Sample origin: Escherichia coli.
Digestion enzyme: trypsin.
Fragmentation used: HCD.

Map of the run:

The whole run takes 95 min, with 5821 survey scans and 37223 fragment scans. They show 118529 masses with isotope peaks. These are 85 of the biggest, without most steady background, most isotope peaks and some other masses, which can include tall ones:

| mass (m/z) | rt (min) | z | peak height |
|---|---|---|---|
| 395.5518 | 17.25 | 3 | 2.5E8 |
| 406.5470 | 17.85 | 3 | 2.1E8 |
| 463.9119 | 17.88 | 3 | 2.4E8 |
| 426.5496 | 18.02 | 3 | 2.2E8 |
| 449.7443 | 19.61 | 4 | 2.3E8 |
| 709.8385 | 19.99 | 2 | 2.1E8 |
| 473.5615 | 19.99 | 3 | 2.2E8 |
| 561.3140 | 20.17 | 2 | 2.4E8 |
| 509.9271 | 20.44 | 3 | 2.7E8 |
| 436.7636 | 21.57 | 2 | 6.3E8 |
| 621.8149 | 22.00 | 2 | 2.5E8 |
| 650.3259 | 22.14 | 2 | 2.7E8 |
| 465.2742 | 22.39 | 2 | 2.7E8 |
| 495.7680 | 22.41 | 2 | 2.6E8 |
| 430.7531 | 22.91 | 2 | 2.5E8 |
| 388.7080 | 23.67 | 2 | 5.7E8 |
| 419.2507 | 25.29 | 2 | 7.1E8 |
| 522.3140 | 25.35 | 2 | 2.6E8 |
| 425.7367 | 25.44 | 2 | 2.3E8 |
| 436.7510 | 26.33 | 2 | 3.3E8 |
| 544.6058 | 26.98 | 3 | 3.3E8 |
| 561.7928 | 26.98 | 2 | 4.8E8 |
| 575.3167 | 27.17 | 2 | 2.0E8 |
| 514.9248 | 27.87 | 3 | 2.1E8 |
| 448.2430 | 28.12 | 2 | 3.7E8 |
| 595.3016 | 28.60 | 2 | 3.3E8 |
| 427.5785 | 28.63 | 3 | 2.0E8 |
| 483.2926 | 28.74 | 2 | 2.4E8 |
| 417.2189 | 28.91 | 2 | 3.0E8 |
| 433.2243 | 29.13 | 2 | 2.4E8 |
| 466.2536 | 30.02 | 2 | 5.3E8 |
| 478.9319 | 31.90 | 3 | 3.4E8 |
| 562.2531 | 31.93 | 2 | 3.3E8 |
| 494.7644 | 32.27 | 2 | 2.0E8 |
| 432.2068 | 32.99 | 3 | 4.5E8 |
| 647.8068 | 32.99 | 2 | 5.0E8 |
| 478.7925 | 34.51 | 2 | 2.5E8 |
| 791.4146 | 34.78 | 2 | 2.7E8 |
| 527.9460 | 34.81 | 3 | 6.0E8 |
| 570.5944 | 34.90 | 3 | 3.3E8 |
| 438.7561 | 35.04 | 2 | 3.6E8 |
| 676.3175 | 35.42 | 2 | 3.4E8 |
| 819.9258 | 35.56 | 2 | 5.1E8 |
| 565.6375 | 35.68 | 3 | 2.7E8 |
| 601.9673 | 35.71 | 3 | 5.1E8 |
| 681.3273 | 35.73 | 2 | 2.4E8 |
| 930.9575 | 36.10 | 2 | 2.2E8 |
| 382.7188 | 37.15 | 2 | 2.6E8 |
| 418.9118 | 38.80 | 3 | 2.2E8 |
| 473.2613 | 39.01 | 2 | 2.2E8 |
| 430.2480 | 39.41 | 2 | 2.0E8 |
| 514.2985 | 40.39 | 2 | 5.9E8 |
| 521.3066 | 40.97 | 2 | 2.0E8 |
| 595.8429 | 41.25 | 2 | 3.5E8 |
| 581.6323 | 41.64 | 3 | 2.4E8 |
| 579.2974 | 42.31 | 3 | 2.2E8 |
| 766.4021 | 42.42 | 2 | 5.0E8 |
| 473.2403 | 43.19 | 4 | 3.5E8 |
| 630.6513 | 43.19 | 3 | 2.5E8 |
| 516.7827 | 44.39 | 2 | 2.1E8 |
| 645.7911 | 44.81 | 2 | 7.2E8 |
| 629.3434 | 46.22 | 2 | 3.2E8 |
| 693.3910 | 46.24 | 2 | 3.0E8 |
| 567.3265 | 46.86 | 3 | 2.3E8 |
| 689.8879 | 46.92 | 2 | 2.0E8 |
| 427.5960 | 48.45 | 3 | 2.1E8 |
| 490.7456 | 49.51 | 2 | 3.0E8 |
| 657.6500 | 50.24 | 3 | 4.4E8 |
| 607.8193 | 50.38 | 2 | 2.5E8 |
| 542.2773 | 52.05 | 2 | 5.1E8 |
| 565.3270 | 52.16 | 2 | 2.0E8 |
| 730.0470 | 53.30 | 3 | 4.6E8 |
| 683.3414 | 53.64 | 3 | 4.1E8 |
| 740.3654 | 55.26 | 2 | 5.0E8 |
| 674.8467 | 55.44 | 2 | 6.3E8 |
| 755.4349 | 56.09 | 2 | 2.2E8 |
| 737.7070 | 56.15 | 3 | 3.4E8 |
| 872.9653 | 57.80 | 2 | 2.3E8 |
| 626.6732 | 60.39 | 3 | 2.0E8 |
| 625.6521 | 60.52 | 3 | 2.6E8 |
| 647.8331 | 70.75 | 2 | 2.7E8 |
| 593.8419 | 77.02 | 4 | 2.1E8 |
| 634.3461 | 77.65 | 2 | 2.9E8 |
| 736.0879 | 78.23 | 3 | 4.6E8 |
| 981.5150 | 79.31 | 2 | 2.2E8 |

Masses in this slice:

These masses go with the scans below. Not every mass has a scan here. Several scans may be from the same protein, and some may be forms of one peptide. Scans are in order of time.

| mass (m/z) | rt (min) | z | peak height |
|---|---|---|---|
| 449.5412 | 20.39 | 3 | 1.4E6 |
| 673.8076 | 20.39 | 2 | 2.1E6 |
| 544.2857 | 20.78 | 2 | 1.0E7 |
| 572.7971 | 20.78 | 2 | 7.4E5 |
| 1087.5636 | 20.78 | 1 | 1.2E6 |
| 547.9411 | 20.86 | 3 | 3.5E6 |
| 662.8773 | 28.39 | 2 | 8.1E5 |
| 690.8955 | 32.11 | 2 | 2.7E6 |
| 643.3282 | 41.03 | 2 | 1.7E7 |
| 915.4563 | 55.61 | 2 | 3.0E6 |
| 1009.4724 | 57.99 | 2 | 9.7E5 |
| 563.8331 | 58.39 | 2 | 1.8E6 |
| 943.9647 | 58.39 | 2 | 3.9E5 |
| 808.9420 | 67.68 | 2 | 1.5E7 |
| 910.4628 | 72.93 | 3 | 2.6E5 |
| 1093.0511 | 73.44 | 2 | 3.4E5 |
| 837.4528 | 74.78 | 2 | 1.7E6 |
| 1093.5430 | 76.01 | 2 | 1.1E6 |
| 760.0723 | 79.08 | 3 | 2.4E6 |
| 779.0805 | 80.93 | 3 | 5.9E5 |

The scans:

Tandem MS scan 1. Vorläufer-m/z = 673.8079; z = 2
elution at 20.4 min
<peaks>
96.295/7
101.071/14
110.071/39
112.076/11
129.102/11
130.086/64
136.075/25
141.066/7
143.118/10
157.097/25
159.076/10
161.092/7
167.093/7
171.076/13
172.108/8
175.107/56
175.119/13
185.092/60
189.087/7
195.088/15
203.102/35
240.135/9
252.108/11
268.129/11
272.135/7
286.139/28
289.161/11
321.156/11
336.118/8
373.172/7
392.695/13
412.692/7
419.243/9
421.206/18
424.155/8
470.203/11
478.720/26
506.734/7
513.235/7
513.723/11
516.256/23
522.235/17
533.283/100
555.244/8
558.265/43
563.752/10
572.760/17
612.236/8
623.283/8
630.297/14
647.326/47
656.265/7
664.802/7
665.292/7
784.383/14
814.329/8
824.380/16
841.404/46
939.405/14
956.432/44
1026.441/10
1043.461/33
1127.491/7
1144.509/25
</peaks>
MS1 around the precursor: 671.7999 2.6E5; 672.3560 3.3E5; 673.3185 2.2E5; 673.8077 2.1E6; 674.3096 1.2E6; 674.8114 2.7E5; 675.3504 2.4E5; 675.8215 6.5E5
Peaks accounted for:
y2	289.161
y4	533.283
y5	647.326
y6	784.383
y6 2+	392.695
y7	841.404
y7 2+	421.206
y8	956.432
y8 2+	478.720
y9	1043.461
y9 2+	522.235
y10	1144.509
y10 2+	572.760
y11 2+	623.283
b2	203.102
b8	814.329
y2-NH3	272.135
y4-NH3	516.256
y5-NH3	630.297
y7-NH3	824.380
y7-NH3 2+	412.692
y8-NH3	939.405
y8-NH3 2+	470.203
y9-NH3	1026.441
y9-H2O 2+	513.235
y9-NH3 2+	513.723
y10-NH3	1127.491
y10-H2O 2+	563.752
b2-H2O	185.092
b3-H2O	286.139
b4-H2O	373.172
a2	175.107
precursor-H2O 2+	664.802
precursor-NH3 2+	665.292
internal TS-CO	161.092
internal GH-CO	167.093
internal TS-H2O	171.076
internal TS	189.087
internal GH	195.088
internal HN	252.108
internal N(+0.98)GHN	424.155
imm. H	110.071
Best hit: TTTSN(+0.98)GHNPFRN
Estimated probability: 0.99
Source protein: Outer membrane protein TolC (tolC, P02930)

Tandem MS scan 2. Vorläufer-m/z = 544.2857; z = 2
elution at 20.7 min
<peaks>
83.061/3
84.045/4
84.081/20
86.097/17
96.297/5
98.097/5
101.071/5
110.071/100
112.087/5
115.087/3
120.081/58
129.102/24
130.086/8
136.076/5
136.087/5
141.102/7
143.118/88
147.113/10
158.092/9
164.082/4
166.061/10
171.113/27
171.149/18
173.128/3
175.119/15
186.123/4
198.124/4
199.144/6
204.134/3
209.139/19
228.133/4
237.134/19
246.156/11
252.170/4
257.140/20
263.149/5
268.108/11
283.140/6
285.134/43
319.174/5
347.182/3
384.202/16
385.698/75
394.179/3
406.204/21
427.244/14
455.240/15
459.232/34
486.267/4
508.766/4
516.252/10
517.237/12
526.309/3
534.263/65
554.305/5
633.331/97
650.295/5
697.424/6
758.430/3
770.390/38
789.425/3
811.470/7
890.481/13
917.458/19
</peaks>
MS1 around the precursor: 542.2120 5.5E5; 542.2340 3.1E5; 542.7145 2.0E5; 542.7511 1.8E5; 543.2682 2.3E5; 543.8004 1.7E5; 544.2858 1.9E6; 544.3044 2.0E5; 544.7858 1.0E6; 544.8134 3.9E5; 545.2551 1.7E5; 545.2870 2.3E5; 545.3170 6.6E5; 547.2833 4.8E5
Peaks accounted for:
y1	175.119
y3	319.174
y4	406.204
y5	534.263
y6	633.331
y7	770.390
y7 2+	385.698
y8	917.458
y8 2+	459.232
y9 2+	508.766
b2	171.113
b4	455.240
b5	554.305
y1-NH3	158.092
y5-H2O	516.252
y5-NH3	517.237
a2	143.118
a4	427.244
a5	526.309
internal HV-CO	209.139
internal VQ	228.133
internal HV	237.134
internal FH-CO	257.140
internal FH	285.134
internal VFH	384.202
imm. Q-NH3	84.045
imm. Q	101.071
imm. H	110.071
imm. R-NH3	112.087
imm. F	120.081
Best hit: AVFHVQSSGR
Estimated probability: 0.99
Source protein: ATP-dependent Clp protease ATP-binding subunit ClpA (clpA, P0ABI1)

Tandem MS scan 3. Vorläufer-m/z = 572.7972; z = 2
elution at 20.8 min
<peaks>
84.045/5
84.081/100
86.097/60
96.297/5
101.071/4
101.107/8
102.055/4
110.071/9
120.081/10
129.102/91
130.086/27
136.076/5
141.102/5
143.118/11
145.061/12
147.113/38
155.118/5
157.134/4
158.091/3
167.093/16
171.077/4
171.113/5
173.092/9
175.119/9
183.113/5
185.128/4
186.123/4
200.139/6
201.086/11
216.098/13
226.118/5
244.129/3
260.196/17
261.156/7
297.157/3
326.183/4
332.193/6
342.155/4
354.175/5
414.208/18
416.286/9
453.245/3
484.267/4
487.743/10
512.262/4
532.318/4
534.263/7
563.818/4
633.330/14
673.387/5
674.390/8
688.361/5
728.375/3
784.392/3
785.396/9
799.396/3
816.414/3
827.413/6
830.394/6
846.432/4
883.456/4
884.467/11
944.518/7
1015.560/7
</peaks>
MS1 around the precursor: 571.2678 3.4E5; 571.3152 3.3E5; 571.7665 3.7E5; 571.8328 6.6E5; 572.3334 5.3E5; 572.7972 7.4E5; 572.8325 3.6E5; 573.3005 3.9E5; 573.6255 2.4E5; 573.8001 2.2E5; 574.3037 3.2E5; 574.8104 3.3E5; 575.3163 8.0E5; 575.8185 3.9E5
Compared with scan 2, this peptide measures about 57.02 Da heavier. Recurring here: that scan's b2, y1, y5 and y6. Shifted by that mass, divided by the ion's charge: that scan's b4 to 512.262, y7 to 827.413, y7 2+ to 414.208, y8 2+ to 487.743.
Peaks accounted for:
y1	175.119
y5	534.263
y6	633.330
y7	827.413
y7 2+	414.208
y8 2+	487.743
b2	171.113
b4	512.262
y1-NH3	158.091
a2	143.118
a4	484.267
imm. Q-NH3	84.045
imm. Q	101.071
imm. H	110.071
imm. F	120.081
Best hit: AVFH(+57.02)VQSSGR
Estimated probability: 0.75
Runners-up: something unlisted - 0.25
Source protein: ATP-dependent Clp protease ATP-binding subunit ClpA (clpA, P0ABI1), if the peptide is right

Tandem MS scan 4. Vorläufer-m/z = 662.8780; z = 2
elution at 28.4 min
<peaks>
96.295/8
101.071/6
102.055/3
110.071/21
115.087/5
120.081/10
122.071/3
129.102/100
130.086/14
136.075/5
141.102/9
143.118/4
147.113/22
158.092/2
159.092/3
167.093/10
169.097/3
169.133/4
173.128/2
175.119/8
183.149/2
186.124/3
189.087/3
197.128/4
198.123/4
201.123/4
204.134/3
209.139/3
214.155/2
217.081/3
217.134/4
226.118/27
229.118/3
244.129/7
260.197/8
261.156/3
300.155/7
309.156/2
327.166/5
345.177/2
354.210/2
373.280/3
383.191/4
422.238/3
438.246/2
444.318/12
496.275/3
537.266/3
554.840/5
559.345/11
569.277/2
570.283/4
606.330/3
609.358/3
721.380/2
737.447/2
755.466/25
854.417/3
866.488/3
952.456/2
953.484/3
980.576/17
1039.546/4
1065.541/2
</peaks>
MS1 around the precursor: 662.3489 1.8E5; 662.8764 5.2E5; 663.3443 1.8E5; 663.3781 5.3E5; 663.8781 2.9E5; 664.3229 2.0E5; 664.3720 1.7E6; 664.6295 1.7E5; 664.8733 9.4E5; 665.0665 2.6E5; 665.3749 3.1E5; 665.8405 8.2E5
Peaks accounted for:
y1	147.113
y2	260.197
y3	373.280
y4	444.318
y5	559.345
y7	755.466
y9	980.576
y10 2+	554.840
b2	217.081
b3	345.177
b5	570.283
y1-H2O	129.102
y1-NH3	130.086
b3-H2O	327.166
a2	189.087
internal N(+0.98)AL	300.155
internal PVN(+0.98)A	383.191
internal PQPV	422.238
internal PVN(+0.98)AL	496.275
internal PQPVN(+0.98)	537.266
internal PVN(+0.98)ALL	609.358
imm. Q	101.071
Best hit: TDKPQPVN(+0.98)ALLK
Estimated probability: 0.99
Source protein: Outer membrane protein TolC (tolC, P02930)

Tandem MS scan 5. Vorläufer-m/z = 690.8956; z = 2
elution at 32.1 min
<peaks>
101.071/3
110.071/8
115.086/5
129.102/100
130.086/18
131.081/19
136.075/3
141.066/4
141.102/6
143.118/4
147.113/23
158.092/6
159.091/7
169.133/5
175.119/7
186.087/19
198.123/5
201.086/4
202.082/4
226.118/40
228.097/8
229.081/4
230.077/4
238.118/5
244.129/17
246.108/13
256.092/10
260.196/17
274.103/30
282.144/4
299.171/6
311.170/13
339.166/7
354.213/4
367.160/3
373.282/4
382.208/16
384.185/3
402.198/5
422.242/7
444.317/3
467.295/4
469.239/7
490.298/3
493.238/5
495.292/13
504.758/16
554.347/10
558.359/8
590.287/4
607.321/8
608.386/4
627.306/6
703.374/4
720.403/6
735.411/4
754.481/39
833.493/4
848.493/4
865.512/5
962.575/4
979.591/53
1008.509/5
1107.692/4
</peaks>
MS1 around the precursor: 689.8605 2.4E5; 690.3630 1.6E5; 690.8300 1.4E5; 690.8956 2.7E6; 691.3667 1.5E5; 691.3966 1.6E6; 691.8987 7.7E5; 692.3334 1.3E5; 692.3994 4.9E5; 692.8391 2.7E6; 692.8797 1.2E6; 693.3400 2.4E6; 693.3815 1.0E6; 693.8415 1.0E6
Relative to scan 4, the neutral mass is about 56.04 Da heavier. Shared peaks include that scan's y1, y2, y3 and y4.
Peaks accounted for:
y1	147.113
y2	260.196
y3	373.282
y4	444.317
y5	558.359
y7	754.481
y9	979.591
y9 2+	490.298
y10	1107.692
y10 2+	554.347
b2	274.103
b3	402.198
b5	627.306
b8 2+	469.239
b9	1008.509
b9 2+	504.758
y1-H2O	129.102
y1-NH3	130.086
y8-NH3	865.512
b2-H2O	256.092
b3-H2O	384.185
a1	131.081
a2	246.108
internal NA-CO	158.092
internal NA	186.087
internal PQ-CO	198.123
internal PQ	226.118
internal DK	244.129
internal NAL	299.171
internal PVN	311.170
internal KPQ	354.213
internal PVNA	382.208
internal PQPV	422.242
internal PVNAL	495.292
internal PQPVNA	607.321
imm. Q	101.071
Best hit: (+57.02)-TDKPQPVNALLK
Estimated probability: 0.70
Runners-up: something unlisted - 0.30
Source protein: Outer membrane protein TolC (tolC, P02930), if the peptide is right

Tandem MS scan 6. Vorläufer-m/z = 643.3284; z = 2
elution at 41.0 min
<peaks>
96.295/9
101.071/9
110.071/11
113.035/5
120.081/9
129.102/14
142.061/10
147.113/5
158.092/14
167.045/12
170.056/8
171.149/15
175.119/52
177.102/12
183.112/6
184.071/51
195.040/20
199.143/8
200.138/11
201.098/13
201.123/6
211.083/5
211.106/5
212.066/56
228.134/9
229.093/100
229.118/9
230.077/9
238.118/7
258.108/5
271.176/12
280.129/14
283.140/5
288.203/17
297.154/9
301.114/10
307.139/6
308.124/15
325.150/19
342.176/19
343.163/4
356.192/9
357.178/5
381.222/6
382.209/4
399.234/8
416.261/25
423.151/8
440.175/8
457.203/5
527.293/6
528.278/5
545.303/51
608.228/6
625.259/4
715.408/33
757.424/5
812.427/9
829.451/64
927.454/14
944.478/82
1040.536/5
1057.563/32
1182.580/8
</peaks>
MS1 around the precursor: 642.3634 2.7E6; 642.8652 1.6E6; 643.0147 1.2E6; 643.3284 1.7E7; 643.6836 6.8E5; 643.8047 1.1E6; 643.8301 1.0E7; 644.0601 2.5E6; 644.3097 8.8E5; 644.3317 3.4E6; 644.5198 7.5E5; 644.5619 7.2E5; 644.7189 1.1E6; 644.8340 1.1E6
Peaks accounted for:
y1	175.119
y2	288.203
y3	416.261
y4	545.303
y6	715.408
y7	829.451
y8	944.478
y9	1057.563
b2	229.093
b3	342.176
b4	457.203
y1-NH3	158.092
y2-NH3	271.176
y3-NH3	399.234
y4-H2O	527.293
y4-NH3	528.278
y7-NH3	812.427
y8-NH3	927.454
y9-NH3	1040.536
b2-H2O	211.083
b2-NH3	212.066
b3-NH3	325.150
b4-NH3	440.175
b6-NH3	625.259
a2	201.098
internal NL-CO	200.138
internal LD-CO	201.123
internal NL	228.134
internal LD	229.118
internal DN	230.077
internal EQ	258.108
internal DNA	301.114
internal NLD	343.163
internal VEQ	357.178
imm. Q	101.071
Best hit: NNLDNAVEQLR
Estimated probability: 0.99
Source protein: Outer membrane protein TolC (tolC, P02930)

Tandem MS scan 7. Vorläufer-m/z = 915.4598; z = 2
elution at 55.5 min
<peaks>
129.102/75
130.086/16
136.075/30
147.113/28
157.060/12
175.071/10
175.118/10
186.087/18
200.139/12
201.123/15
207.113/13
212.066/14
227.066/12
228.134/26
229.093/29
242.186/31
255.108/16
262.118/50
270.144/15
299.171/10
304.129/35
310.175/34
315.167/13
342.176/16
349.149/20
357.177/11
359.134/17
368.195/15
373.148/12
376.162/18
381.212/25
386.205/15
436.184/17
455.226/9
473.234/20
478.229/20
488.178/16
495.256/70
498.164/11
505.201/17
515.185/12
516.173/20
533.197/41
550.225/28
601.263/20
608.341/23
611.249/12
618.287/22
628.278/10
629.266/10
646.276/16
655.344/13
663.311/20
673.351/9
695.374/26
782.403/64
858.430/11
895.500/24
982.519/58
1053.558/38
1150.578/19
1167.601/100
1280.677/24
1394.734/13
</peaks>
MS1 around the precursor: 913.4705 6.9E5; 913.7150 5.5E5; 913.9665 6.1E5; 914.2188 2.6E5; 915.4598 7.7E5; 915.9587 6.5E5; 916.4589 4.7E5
Peaks accounted for:
y1	147.113
y2	310.175
y3	381.212
y4	495.256
y5	608.341
y6	695.374
y7	782.403
y9	982.519
y10	1053.558
y11	1167.601
y12	1280.677
y13	1394.734
b2	175.071
b4	436.184
b5	550.225
b6	663.311
y1-H2O	129.102
y1-NH3	130.086
y4-NH3	478.229
y11-NH3	1150.578
b2-H2O	157.060
b3-H2O	304.129
b5-NH3	533.197
internal NA	186.087
internal NI-CO	200.139
internal SI	201.123
internal NI	228.134
internal NN	229.093
internal FN	262.118
internal INA	299.171
internal SIN	315.167
internal NNI	342.176
internal SFN	349.149
internal FNN	376.162
internal INAS	386.205
imm. Y	136.075
Best hit: SSFNNINASISSINAYK
Estimated probability: 0.99
Source protein: Outer membrane protein TolC (tolC, P02930)

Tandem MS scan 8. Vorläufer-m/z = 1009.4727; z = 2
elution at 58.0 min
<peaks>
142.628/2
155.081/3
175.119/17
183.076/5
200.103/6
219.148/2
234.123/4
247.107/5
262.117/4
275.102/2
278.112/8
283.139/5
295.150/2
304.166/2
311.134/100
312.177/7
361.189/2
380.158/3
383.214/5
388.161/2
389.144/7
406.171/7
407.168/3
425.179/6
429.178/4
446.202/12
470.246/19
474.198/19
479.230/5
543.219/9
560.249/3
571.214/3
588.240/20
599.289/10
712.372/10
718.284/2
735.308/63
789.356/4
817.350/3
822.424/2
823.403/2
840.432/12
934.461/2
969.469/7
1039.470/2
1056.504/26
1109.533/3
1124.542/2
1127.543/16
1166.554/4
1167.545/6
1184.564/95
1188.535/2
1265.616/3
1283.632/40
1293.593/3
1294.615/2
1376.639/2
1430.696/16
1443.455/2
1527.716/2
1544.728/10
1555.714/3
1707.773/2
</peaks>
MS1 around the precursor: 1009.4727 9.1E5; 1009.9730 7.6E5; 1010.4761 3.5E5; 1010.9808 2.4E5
Peaks accounted for:
y1	175.119
y2	312.177
y3	383.214
y4	470.246
y5	599.289
y6	712.372
y7	840.432
y8	969.469
y9	1056.504
y10	1127.543
y11	1184.564
y12	1283.632
y13	1430.696
b2	183.076
b3	311.134
b4	474.198
b5	588.240
b6	735.308
y2-NH3	295.150
y7-H2O	822.424
y7-NH3	823.403
y9-NH3	1039.470
y10-H2O	1109.533
y11-H2O	1166.554
y11-NH3	1167.545
y12-H2O	1265.616
y14-NH3	1527.716
b5-NH3	571.214
b6-NH3	718.284
b7-NH3	817.350
a2	155.081
a3	283.139
a4	446.202
a5	560.249
internal AQ	200.103
internal NF-CO	234.123
internal NF	262.117
internal YN	278.112
internal FVG	304.166
internal NFV	361.189
internal QYN	406.171
internal YNF	425.179
Best hit: (-17.03)-QAQYNFVGASEQLESAHR
Estimated probability: 0.99
Source protein: Outer membrane protein TolC (tolC, P02930)

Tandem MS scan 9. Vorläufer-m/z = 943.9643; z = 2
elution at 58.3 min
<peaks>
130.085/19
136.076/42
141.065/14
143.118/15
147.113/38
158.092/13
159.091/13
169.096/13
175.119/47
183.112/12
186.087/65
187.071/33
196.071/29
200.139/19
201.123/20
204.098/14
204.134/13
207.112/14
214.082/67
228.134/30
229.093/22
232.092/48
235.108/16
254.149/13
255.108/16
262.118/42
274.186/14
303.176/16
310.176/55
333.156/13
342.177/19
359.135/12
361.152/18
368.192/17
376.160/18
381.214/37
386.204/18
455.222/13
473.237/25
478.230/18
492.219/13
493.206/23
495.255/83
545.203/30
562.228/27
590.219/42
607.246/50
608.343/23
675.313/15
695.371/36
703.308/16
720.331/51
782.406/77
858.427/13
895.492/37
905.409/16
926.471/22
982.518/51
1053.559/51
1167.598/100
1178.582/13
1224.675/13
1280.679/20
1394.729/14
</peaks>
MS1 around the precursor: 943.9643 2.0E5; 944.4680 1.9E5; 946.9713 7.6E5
Relative to scan 7, the neutral mass is about 57.01 Da heavier. The peaks in common include scan 7's y5, y6, y7, y9, y10, y11, y12 and y13. Moved by the same mass: that scan's b5 to 607.246, b6 to 720.331.
Peaks accounted for:
y1	147.113
y2	310.176
y3	381.214
y4	495.255
y5	608.343
y6	695.371
y7	782.406
y8	895.492
y9	982.518
y10	1053.559
y11	1167.598
y12	1280.679
y13	1394.729
b2	232.092
b4	493.206
b5	607.246
b6	720.331
b8	905.409
y1-NH3	130.085
y4-NH3	478.230
b2-H2O	214.082
b3-H2O	361.152
b5-NH3	590.219
b6-NH3	703.308
a2	204.098
internal NA-CO	158.092
internal SI-H2O	183.112
internal NA	186.087
internal NI-CO	200.139
internal SI	201.123
internal SF-CO	207.112
internal NI	228.134
internal NN	229.093
internal SF	235.108
internal FN	262.118
internal NNI	342.177
internal FNN	376.160
internal INAS	386.204
imm. Y	136.076
Best hit: (+57.02)-SSFNNINASISSINAYK
Estimated probability: 0.60
Runners-up: something unlisted - 0.40
Source protein: Outer membrane protein TolC (tolC, P02930), if the peptide is right

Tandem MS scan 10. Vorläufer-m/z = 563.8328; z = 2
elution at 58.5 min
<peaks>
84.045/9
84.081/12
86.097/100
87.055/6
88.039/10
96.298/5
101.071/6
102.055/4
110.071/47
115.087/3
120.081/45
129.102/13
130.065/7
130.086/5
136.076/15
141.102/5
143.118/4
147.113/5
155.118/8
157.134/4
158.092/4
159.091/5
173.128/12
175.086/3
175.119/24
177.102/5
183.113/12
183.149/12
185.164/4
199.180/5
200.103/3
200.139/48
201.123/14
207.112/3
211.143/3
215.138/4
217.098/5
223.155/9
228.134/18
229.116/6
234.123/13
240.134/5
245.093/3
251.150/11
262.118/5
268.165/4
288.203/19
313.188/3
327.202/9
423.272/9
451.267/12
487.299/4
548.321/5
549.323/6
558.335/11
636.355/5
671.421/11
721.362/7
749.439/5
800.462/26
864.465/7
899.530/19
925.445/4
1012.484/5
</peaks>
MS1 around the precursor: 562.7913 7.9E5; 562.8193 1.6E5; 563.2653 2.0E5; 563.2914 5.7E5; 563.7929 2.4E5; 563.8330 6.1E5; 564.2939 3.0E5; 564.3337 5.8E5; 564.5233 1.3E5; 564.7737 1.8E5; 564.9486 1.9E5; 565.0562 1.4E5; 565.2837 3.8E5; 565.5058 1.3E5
Peaks accounted for:
y1	175.119
y4	487.299
y5	558.335
y6	671.421
y7	800.462
y8	899.530
b2	228.134
b3	327.202
y1-NH3	158.092
a1	87.055
a2	200.139
internal LAQ	313.188
imm. E-H2O	84.045
imm. L/I	86.097
imm. Q	101.071
imm. E	102.055
Best hit: NLVELAQLAR
Estimated probability: 0.98
Source protein: HTH-type transcriptional regulator HexR (hexR, P46118)

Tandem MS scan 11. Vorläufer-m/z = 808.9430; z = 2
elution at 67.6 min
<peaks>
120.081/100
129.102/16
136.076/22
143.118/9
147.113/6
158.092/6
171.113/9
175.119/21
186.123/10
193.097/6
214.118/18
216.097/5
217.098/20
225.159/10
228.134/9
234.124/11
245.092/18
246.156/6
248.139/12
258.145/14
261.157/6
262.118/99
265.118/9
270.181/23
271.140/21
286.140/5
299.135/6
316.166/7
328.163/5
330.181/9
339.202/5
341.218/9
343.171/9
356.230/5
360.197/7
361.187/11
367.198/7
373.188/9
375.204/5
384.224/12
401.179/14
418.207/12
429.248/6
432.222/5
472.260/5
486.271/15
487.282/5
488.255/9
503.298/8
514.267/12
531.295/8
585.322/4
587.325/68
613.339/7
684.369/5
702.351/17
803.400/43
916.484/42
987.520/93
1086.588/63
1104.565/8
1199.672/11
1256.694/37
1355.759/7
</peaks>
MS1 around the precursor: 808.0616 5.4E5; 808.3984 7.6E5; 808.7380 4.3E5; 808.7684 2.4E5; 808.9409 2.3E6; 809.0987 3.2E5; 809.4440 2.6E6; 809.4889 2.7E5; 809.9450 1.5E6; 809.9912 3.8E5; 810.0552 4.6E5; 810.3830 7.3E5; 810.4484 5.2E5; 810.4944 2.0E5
Peaks accounted for:
y1	175.119
y2	246.156
y3	360.197
y4	488.255
y5	587.325
y6	702.351
y7	803.400
y8	916.484
y9	987.520
y10	1086.588
y11	1199.672
y12	1256.694
y13	1355.759
b2	262.118
b3	361.187
b4	418.207
b5	531.295
y1-NH3	158.092
b2-NH3	245.092
b4-NH3	401.179
b5-NH3	514.267
b6-NH3	613.339
b7-NH3	684.369
a2	234.124
a5	503.298
internal GL-CO	143.118
internal GL	171.113
internal NV-CO	186.123
internal NV	214.118
internal VQ	228.134
internal VGL	270.181
internal NVG	271.140
internal GLVA	341.218
internal NVGL	384.224
imm. F	120.081
Best hit: FNVGLVAITDVQNAR
Estimated probability: 0.99
Source protein: Outer membrane protein TolC (tolC, P02930)

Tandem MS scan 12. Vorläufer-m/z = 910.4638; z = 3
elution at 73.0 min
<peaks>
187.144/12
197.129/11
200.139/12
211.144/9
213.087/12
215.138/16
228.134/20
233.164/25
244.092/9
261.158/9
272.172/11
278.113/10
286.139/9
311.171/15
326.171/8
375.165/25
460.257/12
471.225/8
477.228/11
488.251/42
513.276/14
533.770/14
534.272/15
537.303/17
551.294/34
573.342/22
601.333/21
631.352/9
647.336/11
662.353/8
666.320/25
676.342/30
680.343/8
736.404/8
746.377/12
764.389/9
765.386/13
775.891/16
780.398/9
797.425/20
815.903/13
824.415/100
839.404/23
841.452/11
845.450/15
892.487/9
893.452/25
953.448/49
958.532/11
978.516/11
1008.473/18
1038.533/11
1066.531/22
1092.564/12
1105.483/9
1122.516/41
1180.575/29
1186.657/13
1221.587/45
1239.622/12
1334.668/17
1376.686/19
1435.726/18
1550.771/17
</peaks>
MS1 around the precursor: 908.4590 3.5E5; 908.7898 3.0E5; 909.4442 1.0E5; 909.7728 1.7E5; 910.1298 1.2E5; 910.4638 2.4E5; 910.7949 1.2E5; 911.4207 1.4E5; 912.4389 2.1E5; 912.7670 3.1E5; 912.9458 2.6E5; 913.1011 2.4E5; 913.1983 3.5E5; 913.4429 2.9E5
Peaks accounted for: nothing assigned
Best hit: none found

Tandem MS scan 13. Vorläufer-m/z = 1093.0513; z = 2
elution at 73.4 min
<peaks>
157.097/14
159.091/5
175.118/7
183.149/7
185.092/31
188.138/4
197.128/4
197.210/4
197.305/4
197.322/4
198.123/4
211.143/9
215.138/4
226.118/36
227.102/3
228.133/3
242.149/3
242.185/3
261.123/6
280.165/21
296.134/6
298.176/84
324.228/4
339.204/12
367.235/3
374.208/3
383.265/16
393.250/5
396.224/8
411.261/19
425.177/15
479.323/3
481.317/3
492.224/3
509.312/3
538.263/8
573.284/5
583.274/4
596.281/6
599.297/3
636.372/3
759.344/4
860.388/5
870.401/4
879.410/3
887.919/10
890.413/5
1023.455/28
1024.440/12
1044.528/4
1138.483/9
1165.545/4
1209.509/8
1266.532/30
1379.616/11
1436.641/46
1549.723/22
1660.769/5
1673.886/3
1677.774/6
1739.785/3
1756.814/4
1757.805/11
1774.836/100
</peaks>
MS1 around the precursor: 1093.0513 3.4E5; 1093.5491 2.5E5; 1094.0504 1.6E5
Peaks accounted for:
y1	175.118
y5	596.281
y6	759.344
y7	860.388
y8	1023.455
y9	1138.483
y10	1209.509
y11	1266.532
y12	1379.616
y13	1436.641
y14	1549.723
y15	1677.774
y16	1774.836
y16 2+	887.919
b2	185.092
b3	298.176
b4	411.261
b6	636.372
y4-NH3	492.224
y15-NH3	1660.769
y16-H2O	1756.814
y16-NH3	1757.805
y16-NH3 2+	879.410
b3-H2O	280.165
b4-H2O	393.250
a2	157.097
a4	383.265
internal PL-CO	183.149
internal PQ-CO	198.123
internal PL	211.143
internal PQ	226.118
internal GLG	228.133
internal QL	242.149
internal PLL	324.228
internal LPQ	339.204
internal PQLG	396.224
Best hit: SPLLPQLGLGADYTYSNGYR
Estimated probability: 0.99
Source protein: Outer membrane protein TolC (tolC, P02930)

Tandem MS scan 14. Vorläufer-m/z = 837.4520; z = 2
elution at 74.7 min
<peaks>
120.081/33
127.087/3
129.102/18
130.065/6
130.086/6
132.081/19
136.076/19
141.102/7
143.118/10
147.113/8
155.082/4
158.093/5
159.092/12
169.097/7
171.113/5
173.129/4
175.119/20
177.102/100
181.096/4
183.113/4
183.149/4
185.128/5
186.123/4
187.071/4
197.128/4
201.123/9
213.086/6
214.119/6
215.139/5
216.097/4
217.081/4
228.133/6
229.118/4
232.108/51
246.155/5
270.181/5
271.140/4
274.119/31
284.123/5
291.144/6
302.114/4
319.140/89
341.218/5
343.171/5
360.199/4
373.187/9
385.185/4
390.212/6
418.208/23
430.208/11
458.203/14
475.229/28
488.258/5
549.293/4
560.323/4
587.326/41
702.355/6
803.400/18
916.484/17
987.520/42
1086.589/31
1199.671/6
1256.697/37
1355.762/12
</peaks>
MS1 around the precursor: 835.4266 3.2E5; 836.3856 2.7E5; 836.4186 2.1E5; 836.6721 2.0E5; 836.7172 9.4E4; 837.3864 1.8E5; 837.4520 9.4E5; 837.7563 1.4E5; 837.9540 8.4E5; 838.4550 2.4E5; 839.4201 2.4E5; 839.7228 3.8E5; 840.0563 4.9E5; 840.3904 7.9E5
Compared with scan 11, the neutral mass is about 57.02 Da heavier. Shared peaks include scan 11's y6, y7, y8, y9, y10, y11, y12 and y13. Shifted by that mass: that scan's b2 to 319.140, b3 to 418.208, b4 to 475.229.
Peaks accounted for:
y1	175.119
y2	246.155
y3	360.199
y4	488.258
y5	587.326
y6	702.355
y7	803.400
y8	916.484
y9	987.520
y10	1086.589
y11	1199.671
y12	1256.697
y13	1355.762
b2	319.140
b3	418.208
b4	475.229
y1-NH3	158.093
y3-NH3	343.171
b2-NH3	302.114
b4-NH3	458.203
a1	177.102
a2	291.144
a3	390.212
internal GL-CO	143.118
internal GL	171.113
internal AI	185.128
internal NV-CO	186.123
internal IT-H2O	197.128
internal NV	214.119
internal IT	215.139
internal TD	217.081
internal VQ	228.133
internal VGL	270.181
internal NVG	271.140
internal GLVA	341.218
imm. F	120.081
Best hit: (+57.02)-FNVGLVAITDVQNAR
Estimated probability: 0.70
Runners-up: something unlisted - 0.30
Source protein: Outer membrane protein TolC (tolC, P02930), if the peptide is right

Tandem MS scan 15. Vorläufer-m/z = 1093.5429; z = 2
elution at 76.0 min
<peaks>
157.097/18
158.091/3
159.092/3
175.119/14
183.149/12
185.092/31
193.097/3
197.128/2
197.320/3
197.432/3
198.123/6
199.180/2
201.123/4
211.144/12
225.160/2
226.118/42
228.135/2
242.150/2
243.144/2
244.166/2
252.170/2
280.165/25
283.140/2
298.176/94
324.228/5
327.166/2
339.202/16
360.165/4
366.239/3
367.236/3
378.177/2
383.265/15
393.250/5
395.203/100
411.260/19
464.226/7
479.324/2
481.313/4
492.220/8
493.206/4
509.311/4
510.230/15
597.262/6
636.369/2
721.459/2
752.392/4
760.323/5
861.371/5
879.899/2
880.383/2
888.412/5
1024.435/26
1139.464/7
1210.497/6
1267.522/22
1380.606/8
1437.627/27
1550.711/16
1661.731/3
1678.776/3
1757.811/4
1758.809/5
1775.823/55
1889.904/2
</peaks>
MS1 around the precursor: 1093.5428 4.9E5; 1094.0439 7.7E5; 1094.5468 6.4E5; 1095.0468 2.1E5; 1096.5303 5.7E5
Against scan 13, the neutral mass is about 0.98 Da heavier. The peaks in common include scan 13's b2, b3, b4, b6 and y1. Shifted by that mass: that scan's y5 to 597.262, y6 to 760.323, y7 to 861.371, y8 to 1024.435, y9 to 1139.464.
Peaks accounted for:
y1	175.119
y3	395.203
y4	510.230
y5	597.262
y6	760.323
y7	861.371
y8	1024.435
y9	1139.464
y10	1210.497
y11	1267.522
y12	1380.606
y13	1437.627
y14	1550.711
y15	1678.776
y16	1775.823
y16 2+	888.412
b2	185.092
b3	298.176
b4	411.260
b6	636.369
y1-NH3	158.091
y3-NH3	378.177
y4-H2O	492.220
y4-NH3	493.206
y15-NH3	1661.731
y16-H2O	1757.811
y16-NH3	1758.809
y16-NH3 2+	879.899
b3-H2O	280.165
b4-H2O	393.250
a2	157.097
a4	383.265
internal PL-CO	183.149
internal PQ-CO	198.123
internal PL	211.144
internal PQ	226.118
internal GLG	228.135
internal QL	242.150
internal PLL	324.228
internal LPQ	339.202
internal PQLGL	509.311
Best hit: SPLLPQLGLGADYTYSN(+0.98)GYR
Estimated probability: 0.99
Source protein: Outer membrane protein TolC (tolC, P02930)

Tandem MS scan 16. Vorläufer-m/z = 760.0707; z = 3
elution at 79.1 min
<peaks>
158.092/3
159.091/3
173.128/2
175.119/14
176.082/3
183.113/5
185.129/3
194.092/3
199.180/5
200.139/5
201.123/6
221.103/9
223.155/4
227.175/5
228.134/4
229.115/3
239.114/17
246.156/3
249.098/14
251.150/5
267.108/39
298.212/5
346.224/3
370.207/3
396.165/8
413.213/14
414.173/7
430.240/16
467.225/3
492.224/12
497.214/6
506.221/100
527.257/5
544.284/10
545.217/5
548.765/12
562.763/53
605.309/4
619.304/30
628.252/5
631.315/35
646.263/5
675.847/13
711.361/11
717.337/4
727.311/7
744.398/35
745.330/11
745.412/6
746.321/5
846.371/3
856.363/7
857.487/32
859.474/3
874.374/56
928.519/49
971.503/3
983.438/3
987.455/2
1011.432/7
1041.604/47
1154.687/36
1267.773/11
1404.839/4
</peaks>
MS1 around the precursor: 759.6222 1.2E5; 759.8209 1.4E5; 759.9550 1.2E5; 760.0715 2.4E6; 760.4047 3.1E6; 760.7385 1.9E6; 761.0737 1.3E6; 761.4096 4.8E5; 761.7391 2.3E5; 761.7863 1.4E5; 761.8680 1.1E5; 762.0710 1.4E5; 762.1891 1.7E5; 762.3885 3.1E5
Peaks accounted for:
y1	175.119
y2	246.156
y4	430.240
y5	544.284
y6	631.315
y7	744.398
y8	857.487
y9	928.519
y10	1041.604
y11	1154.687
y12	1267.773
y13	1404.839
b2	267.108
b3	414.173
b4	545.217
b5	646.263
b6	745.330
b7	874.374
b8	1011.432
b8 2+	506.221
b9 2+	562.763
b10 2+	619.304
b11 2+	675.847
b12 2+	711.361
y1-NH3	158.092
y4-NH3	413.213
y5-NH3	527.257
b2-H2O	249.098
b3-H2O	396.165
b5-H2O	628.252
b7-H2O	856.363
b8-H2O 2+	497.214
a2	239.114
a6	717.337
a8	983.438
internal TV-CO	173.128
internal TV-H2O	183.113
internal LA	185.129
internal LL-CO	199.180
internal TV	201.123
internal HL-CO	223.155
internal LL	227.175
internal HL	251.150
internal LLA	298.212
internal TVEH	467.225
Best hit: HEFMTVEHLLLALLSNPSAR
Estimated probability: 0.99
Source protein: ATP-dependent Clp protease ATP-binding subunit ClpA (clpA, P0ABI1)

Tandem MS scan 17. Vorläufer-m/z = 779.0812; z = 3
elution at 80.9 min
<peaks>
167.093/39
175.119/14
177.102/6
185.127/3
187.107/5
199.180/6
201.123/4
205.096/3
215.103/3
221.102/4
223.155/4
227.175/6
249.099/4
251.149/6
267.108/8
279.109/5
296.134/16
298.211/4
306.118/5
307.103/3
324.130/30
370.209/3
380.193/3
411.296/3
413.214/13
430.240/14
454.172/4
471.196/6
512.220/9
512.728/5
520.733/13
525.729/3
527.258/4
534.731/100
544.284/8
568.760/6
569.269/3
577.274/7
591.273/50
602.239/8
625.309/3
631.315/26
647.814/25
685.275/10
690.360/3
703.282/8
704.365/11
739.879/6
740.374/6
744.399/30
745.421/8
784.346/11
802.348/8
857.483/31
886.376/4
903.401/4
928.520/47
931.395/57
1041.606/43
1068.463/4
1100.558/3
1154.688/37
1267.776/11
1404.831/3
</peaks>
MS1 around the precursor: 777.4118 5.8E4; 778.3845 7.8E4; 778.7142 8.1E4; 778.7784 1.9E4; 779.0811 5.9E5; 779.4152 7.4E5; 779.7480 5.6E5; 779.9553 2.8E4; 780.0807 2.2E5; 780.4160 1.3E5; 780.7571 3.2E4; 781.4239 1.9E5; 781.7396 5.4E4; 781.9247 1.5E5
Relative to scan 16, this peptide measures about 57.03 Da heavier. The peaks in common include that scan's y6, y7, y8, y9, y10, y11, y12 and y13. Shifted by that mass: that scan's b3 to 471.196, b4 to 602.239, b5 to 703.282, b6 to 802.348, b7 to 931.395.
Peaks accounted for:
y1	175.119
y4	430.240
y5	544.284
y6	631.315
y7	744.399
y8	857.483
y9	928.520
y10	1041.606
y11	1154.688
y12	1267.776
y13	1404.831
b2	324.130
b3	471.196
b4	602.239
b5	703.282
b6	802.348
b7	931.395
b8	1068.463
b8 2+	534.731
b9 2+	591.273
b10 2+	647.814
b11 2+	704.365
b12 2+	739.879
y4-NH3	413.214
y5-NH3	527.258
b2-H2O	306.118
b5-H2O	685.275
b6-H2O	784.346
b8-H2O 2+	525.729
a1	167.093
a2	296.134
a7	903.401
internal LA	185.127
internal LL-CO	199.180
internal TV	201.123
internal HL-CO	223.155
internal LL	227.175
internal EH-H2O	249.099
internal HL	251.149
internal EH	267.108
internal LLA	298.211
internal EHL	380.193
internal LLLA	411.296
b12 2+ M+1	740.374
Best hit: (+57.02)-HEFMTVEHLLLALLSNPSAR
Estimated probability: 0.50
Runners-up: H(+57.02)EFMTVEHLLLALLSNPSAR - 0.20; something unlisted - 0.30
Source protein: ATP-dependent Clp protease ATP-binding subunit ClpA (clpA, P0ABI1), if the peptide is right

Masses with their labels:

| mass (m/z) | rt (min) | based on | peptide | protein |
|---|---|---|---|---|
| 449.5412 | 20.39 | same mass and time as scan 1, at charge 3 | TTTSN(+0.98)GHNPFRN | tolC |
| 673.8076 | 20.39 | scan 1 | TTTSN(+0.98)GHNPFRN | tolC |
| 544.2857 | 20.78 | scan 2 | AVFHVQSSGR | clpA |
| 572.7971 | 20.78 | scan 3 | AVFH(+57.02)VQSSGR (uncertain) | clpA, if the peptide is right |
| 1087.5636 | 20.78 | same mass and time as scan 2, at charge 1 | AVFHVQSSGR | clpA |
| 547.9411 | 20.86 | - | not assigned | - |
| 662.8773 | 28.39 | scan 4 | TDKPQPVN(+0.98)ALLK | tolC |
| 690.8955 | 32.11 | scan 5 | (+57.02)-TDKPQPVNALLK (uncertain) | tolC, if the peptide is right |
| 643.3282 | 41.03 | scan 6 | NNLDNAVEQLR | tolC |
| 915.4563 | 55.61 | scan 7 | SSFNNINASISSINAYK | tolC |
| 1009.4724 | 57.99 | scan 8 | (-17.03)-QAQYNFVGASEQLESAHR | tolC |
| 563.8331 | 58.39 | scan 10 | NLVELAQLAR | hexR |
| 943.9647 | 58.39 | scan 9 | (+57.02)-SSFNNINASISSINAYK (uncertain) | tolC, if the peptide is right |
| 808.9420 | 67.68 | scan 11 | FNVGLVAITDVQNAR | tolC |
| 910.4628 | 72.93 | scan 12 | not assigned | - |
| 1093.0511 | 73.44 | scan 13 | SPLLPQLGLGADYTYSNGYR | tolC |
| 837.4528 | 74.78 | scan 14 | (+57.02)-FNVGLVAITDVQNAR (uncertain) | tolC, if the peptide is right |
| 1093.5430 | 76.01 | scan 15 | SPLLPQLGLGADYTYSN(+0.98)GYR | tolC |
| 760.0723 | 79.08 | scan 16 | HEFMTVEHLLLALLSNPSAR | clpA |
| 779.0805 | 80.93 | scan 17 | (+57.02)-HEFMTVEHLLLALLSNPSAR (uncertain) | clpA, if the peptide is right |

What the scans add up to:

- Scans 1, 4, 6, 7, 8, 11, 13 and 15: 7 peptides of Outer membrane protein TolC (tolC, P02930). These scans cover residues 58-77, 166-180, 195-205, 225-236, 326-343, 351-367 and 482-493 of its 493 residues. Scans 5, 9 and 14 may belong here too.
- Scans 2 and 16: 2 peptides of ATP-dependent Clp protease ATP-binding subunit ClpA (clpA, P0ABI1). These scans cover residues 22-41 and 91-100 of its 758 residues. Scans 3 and 17 may belong here too.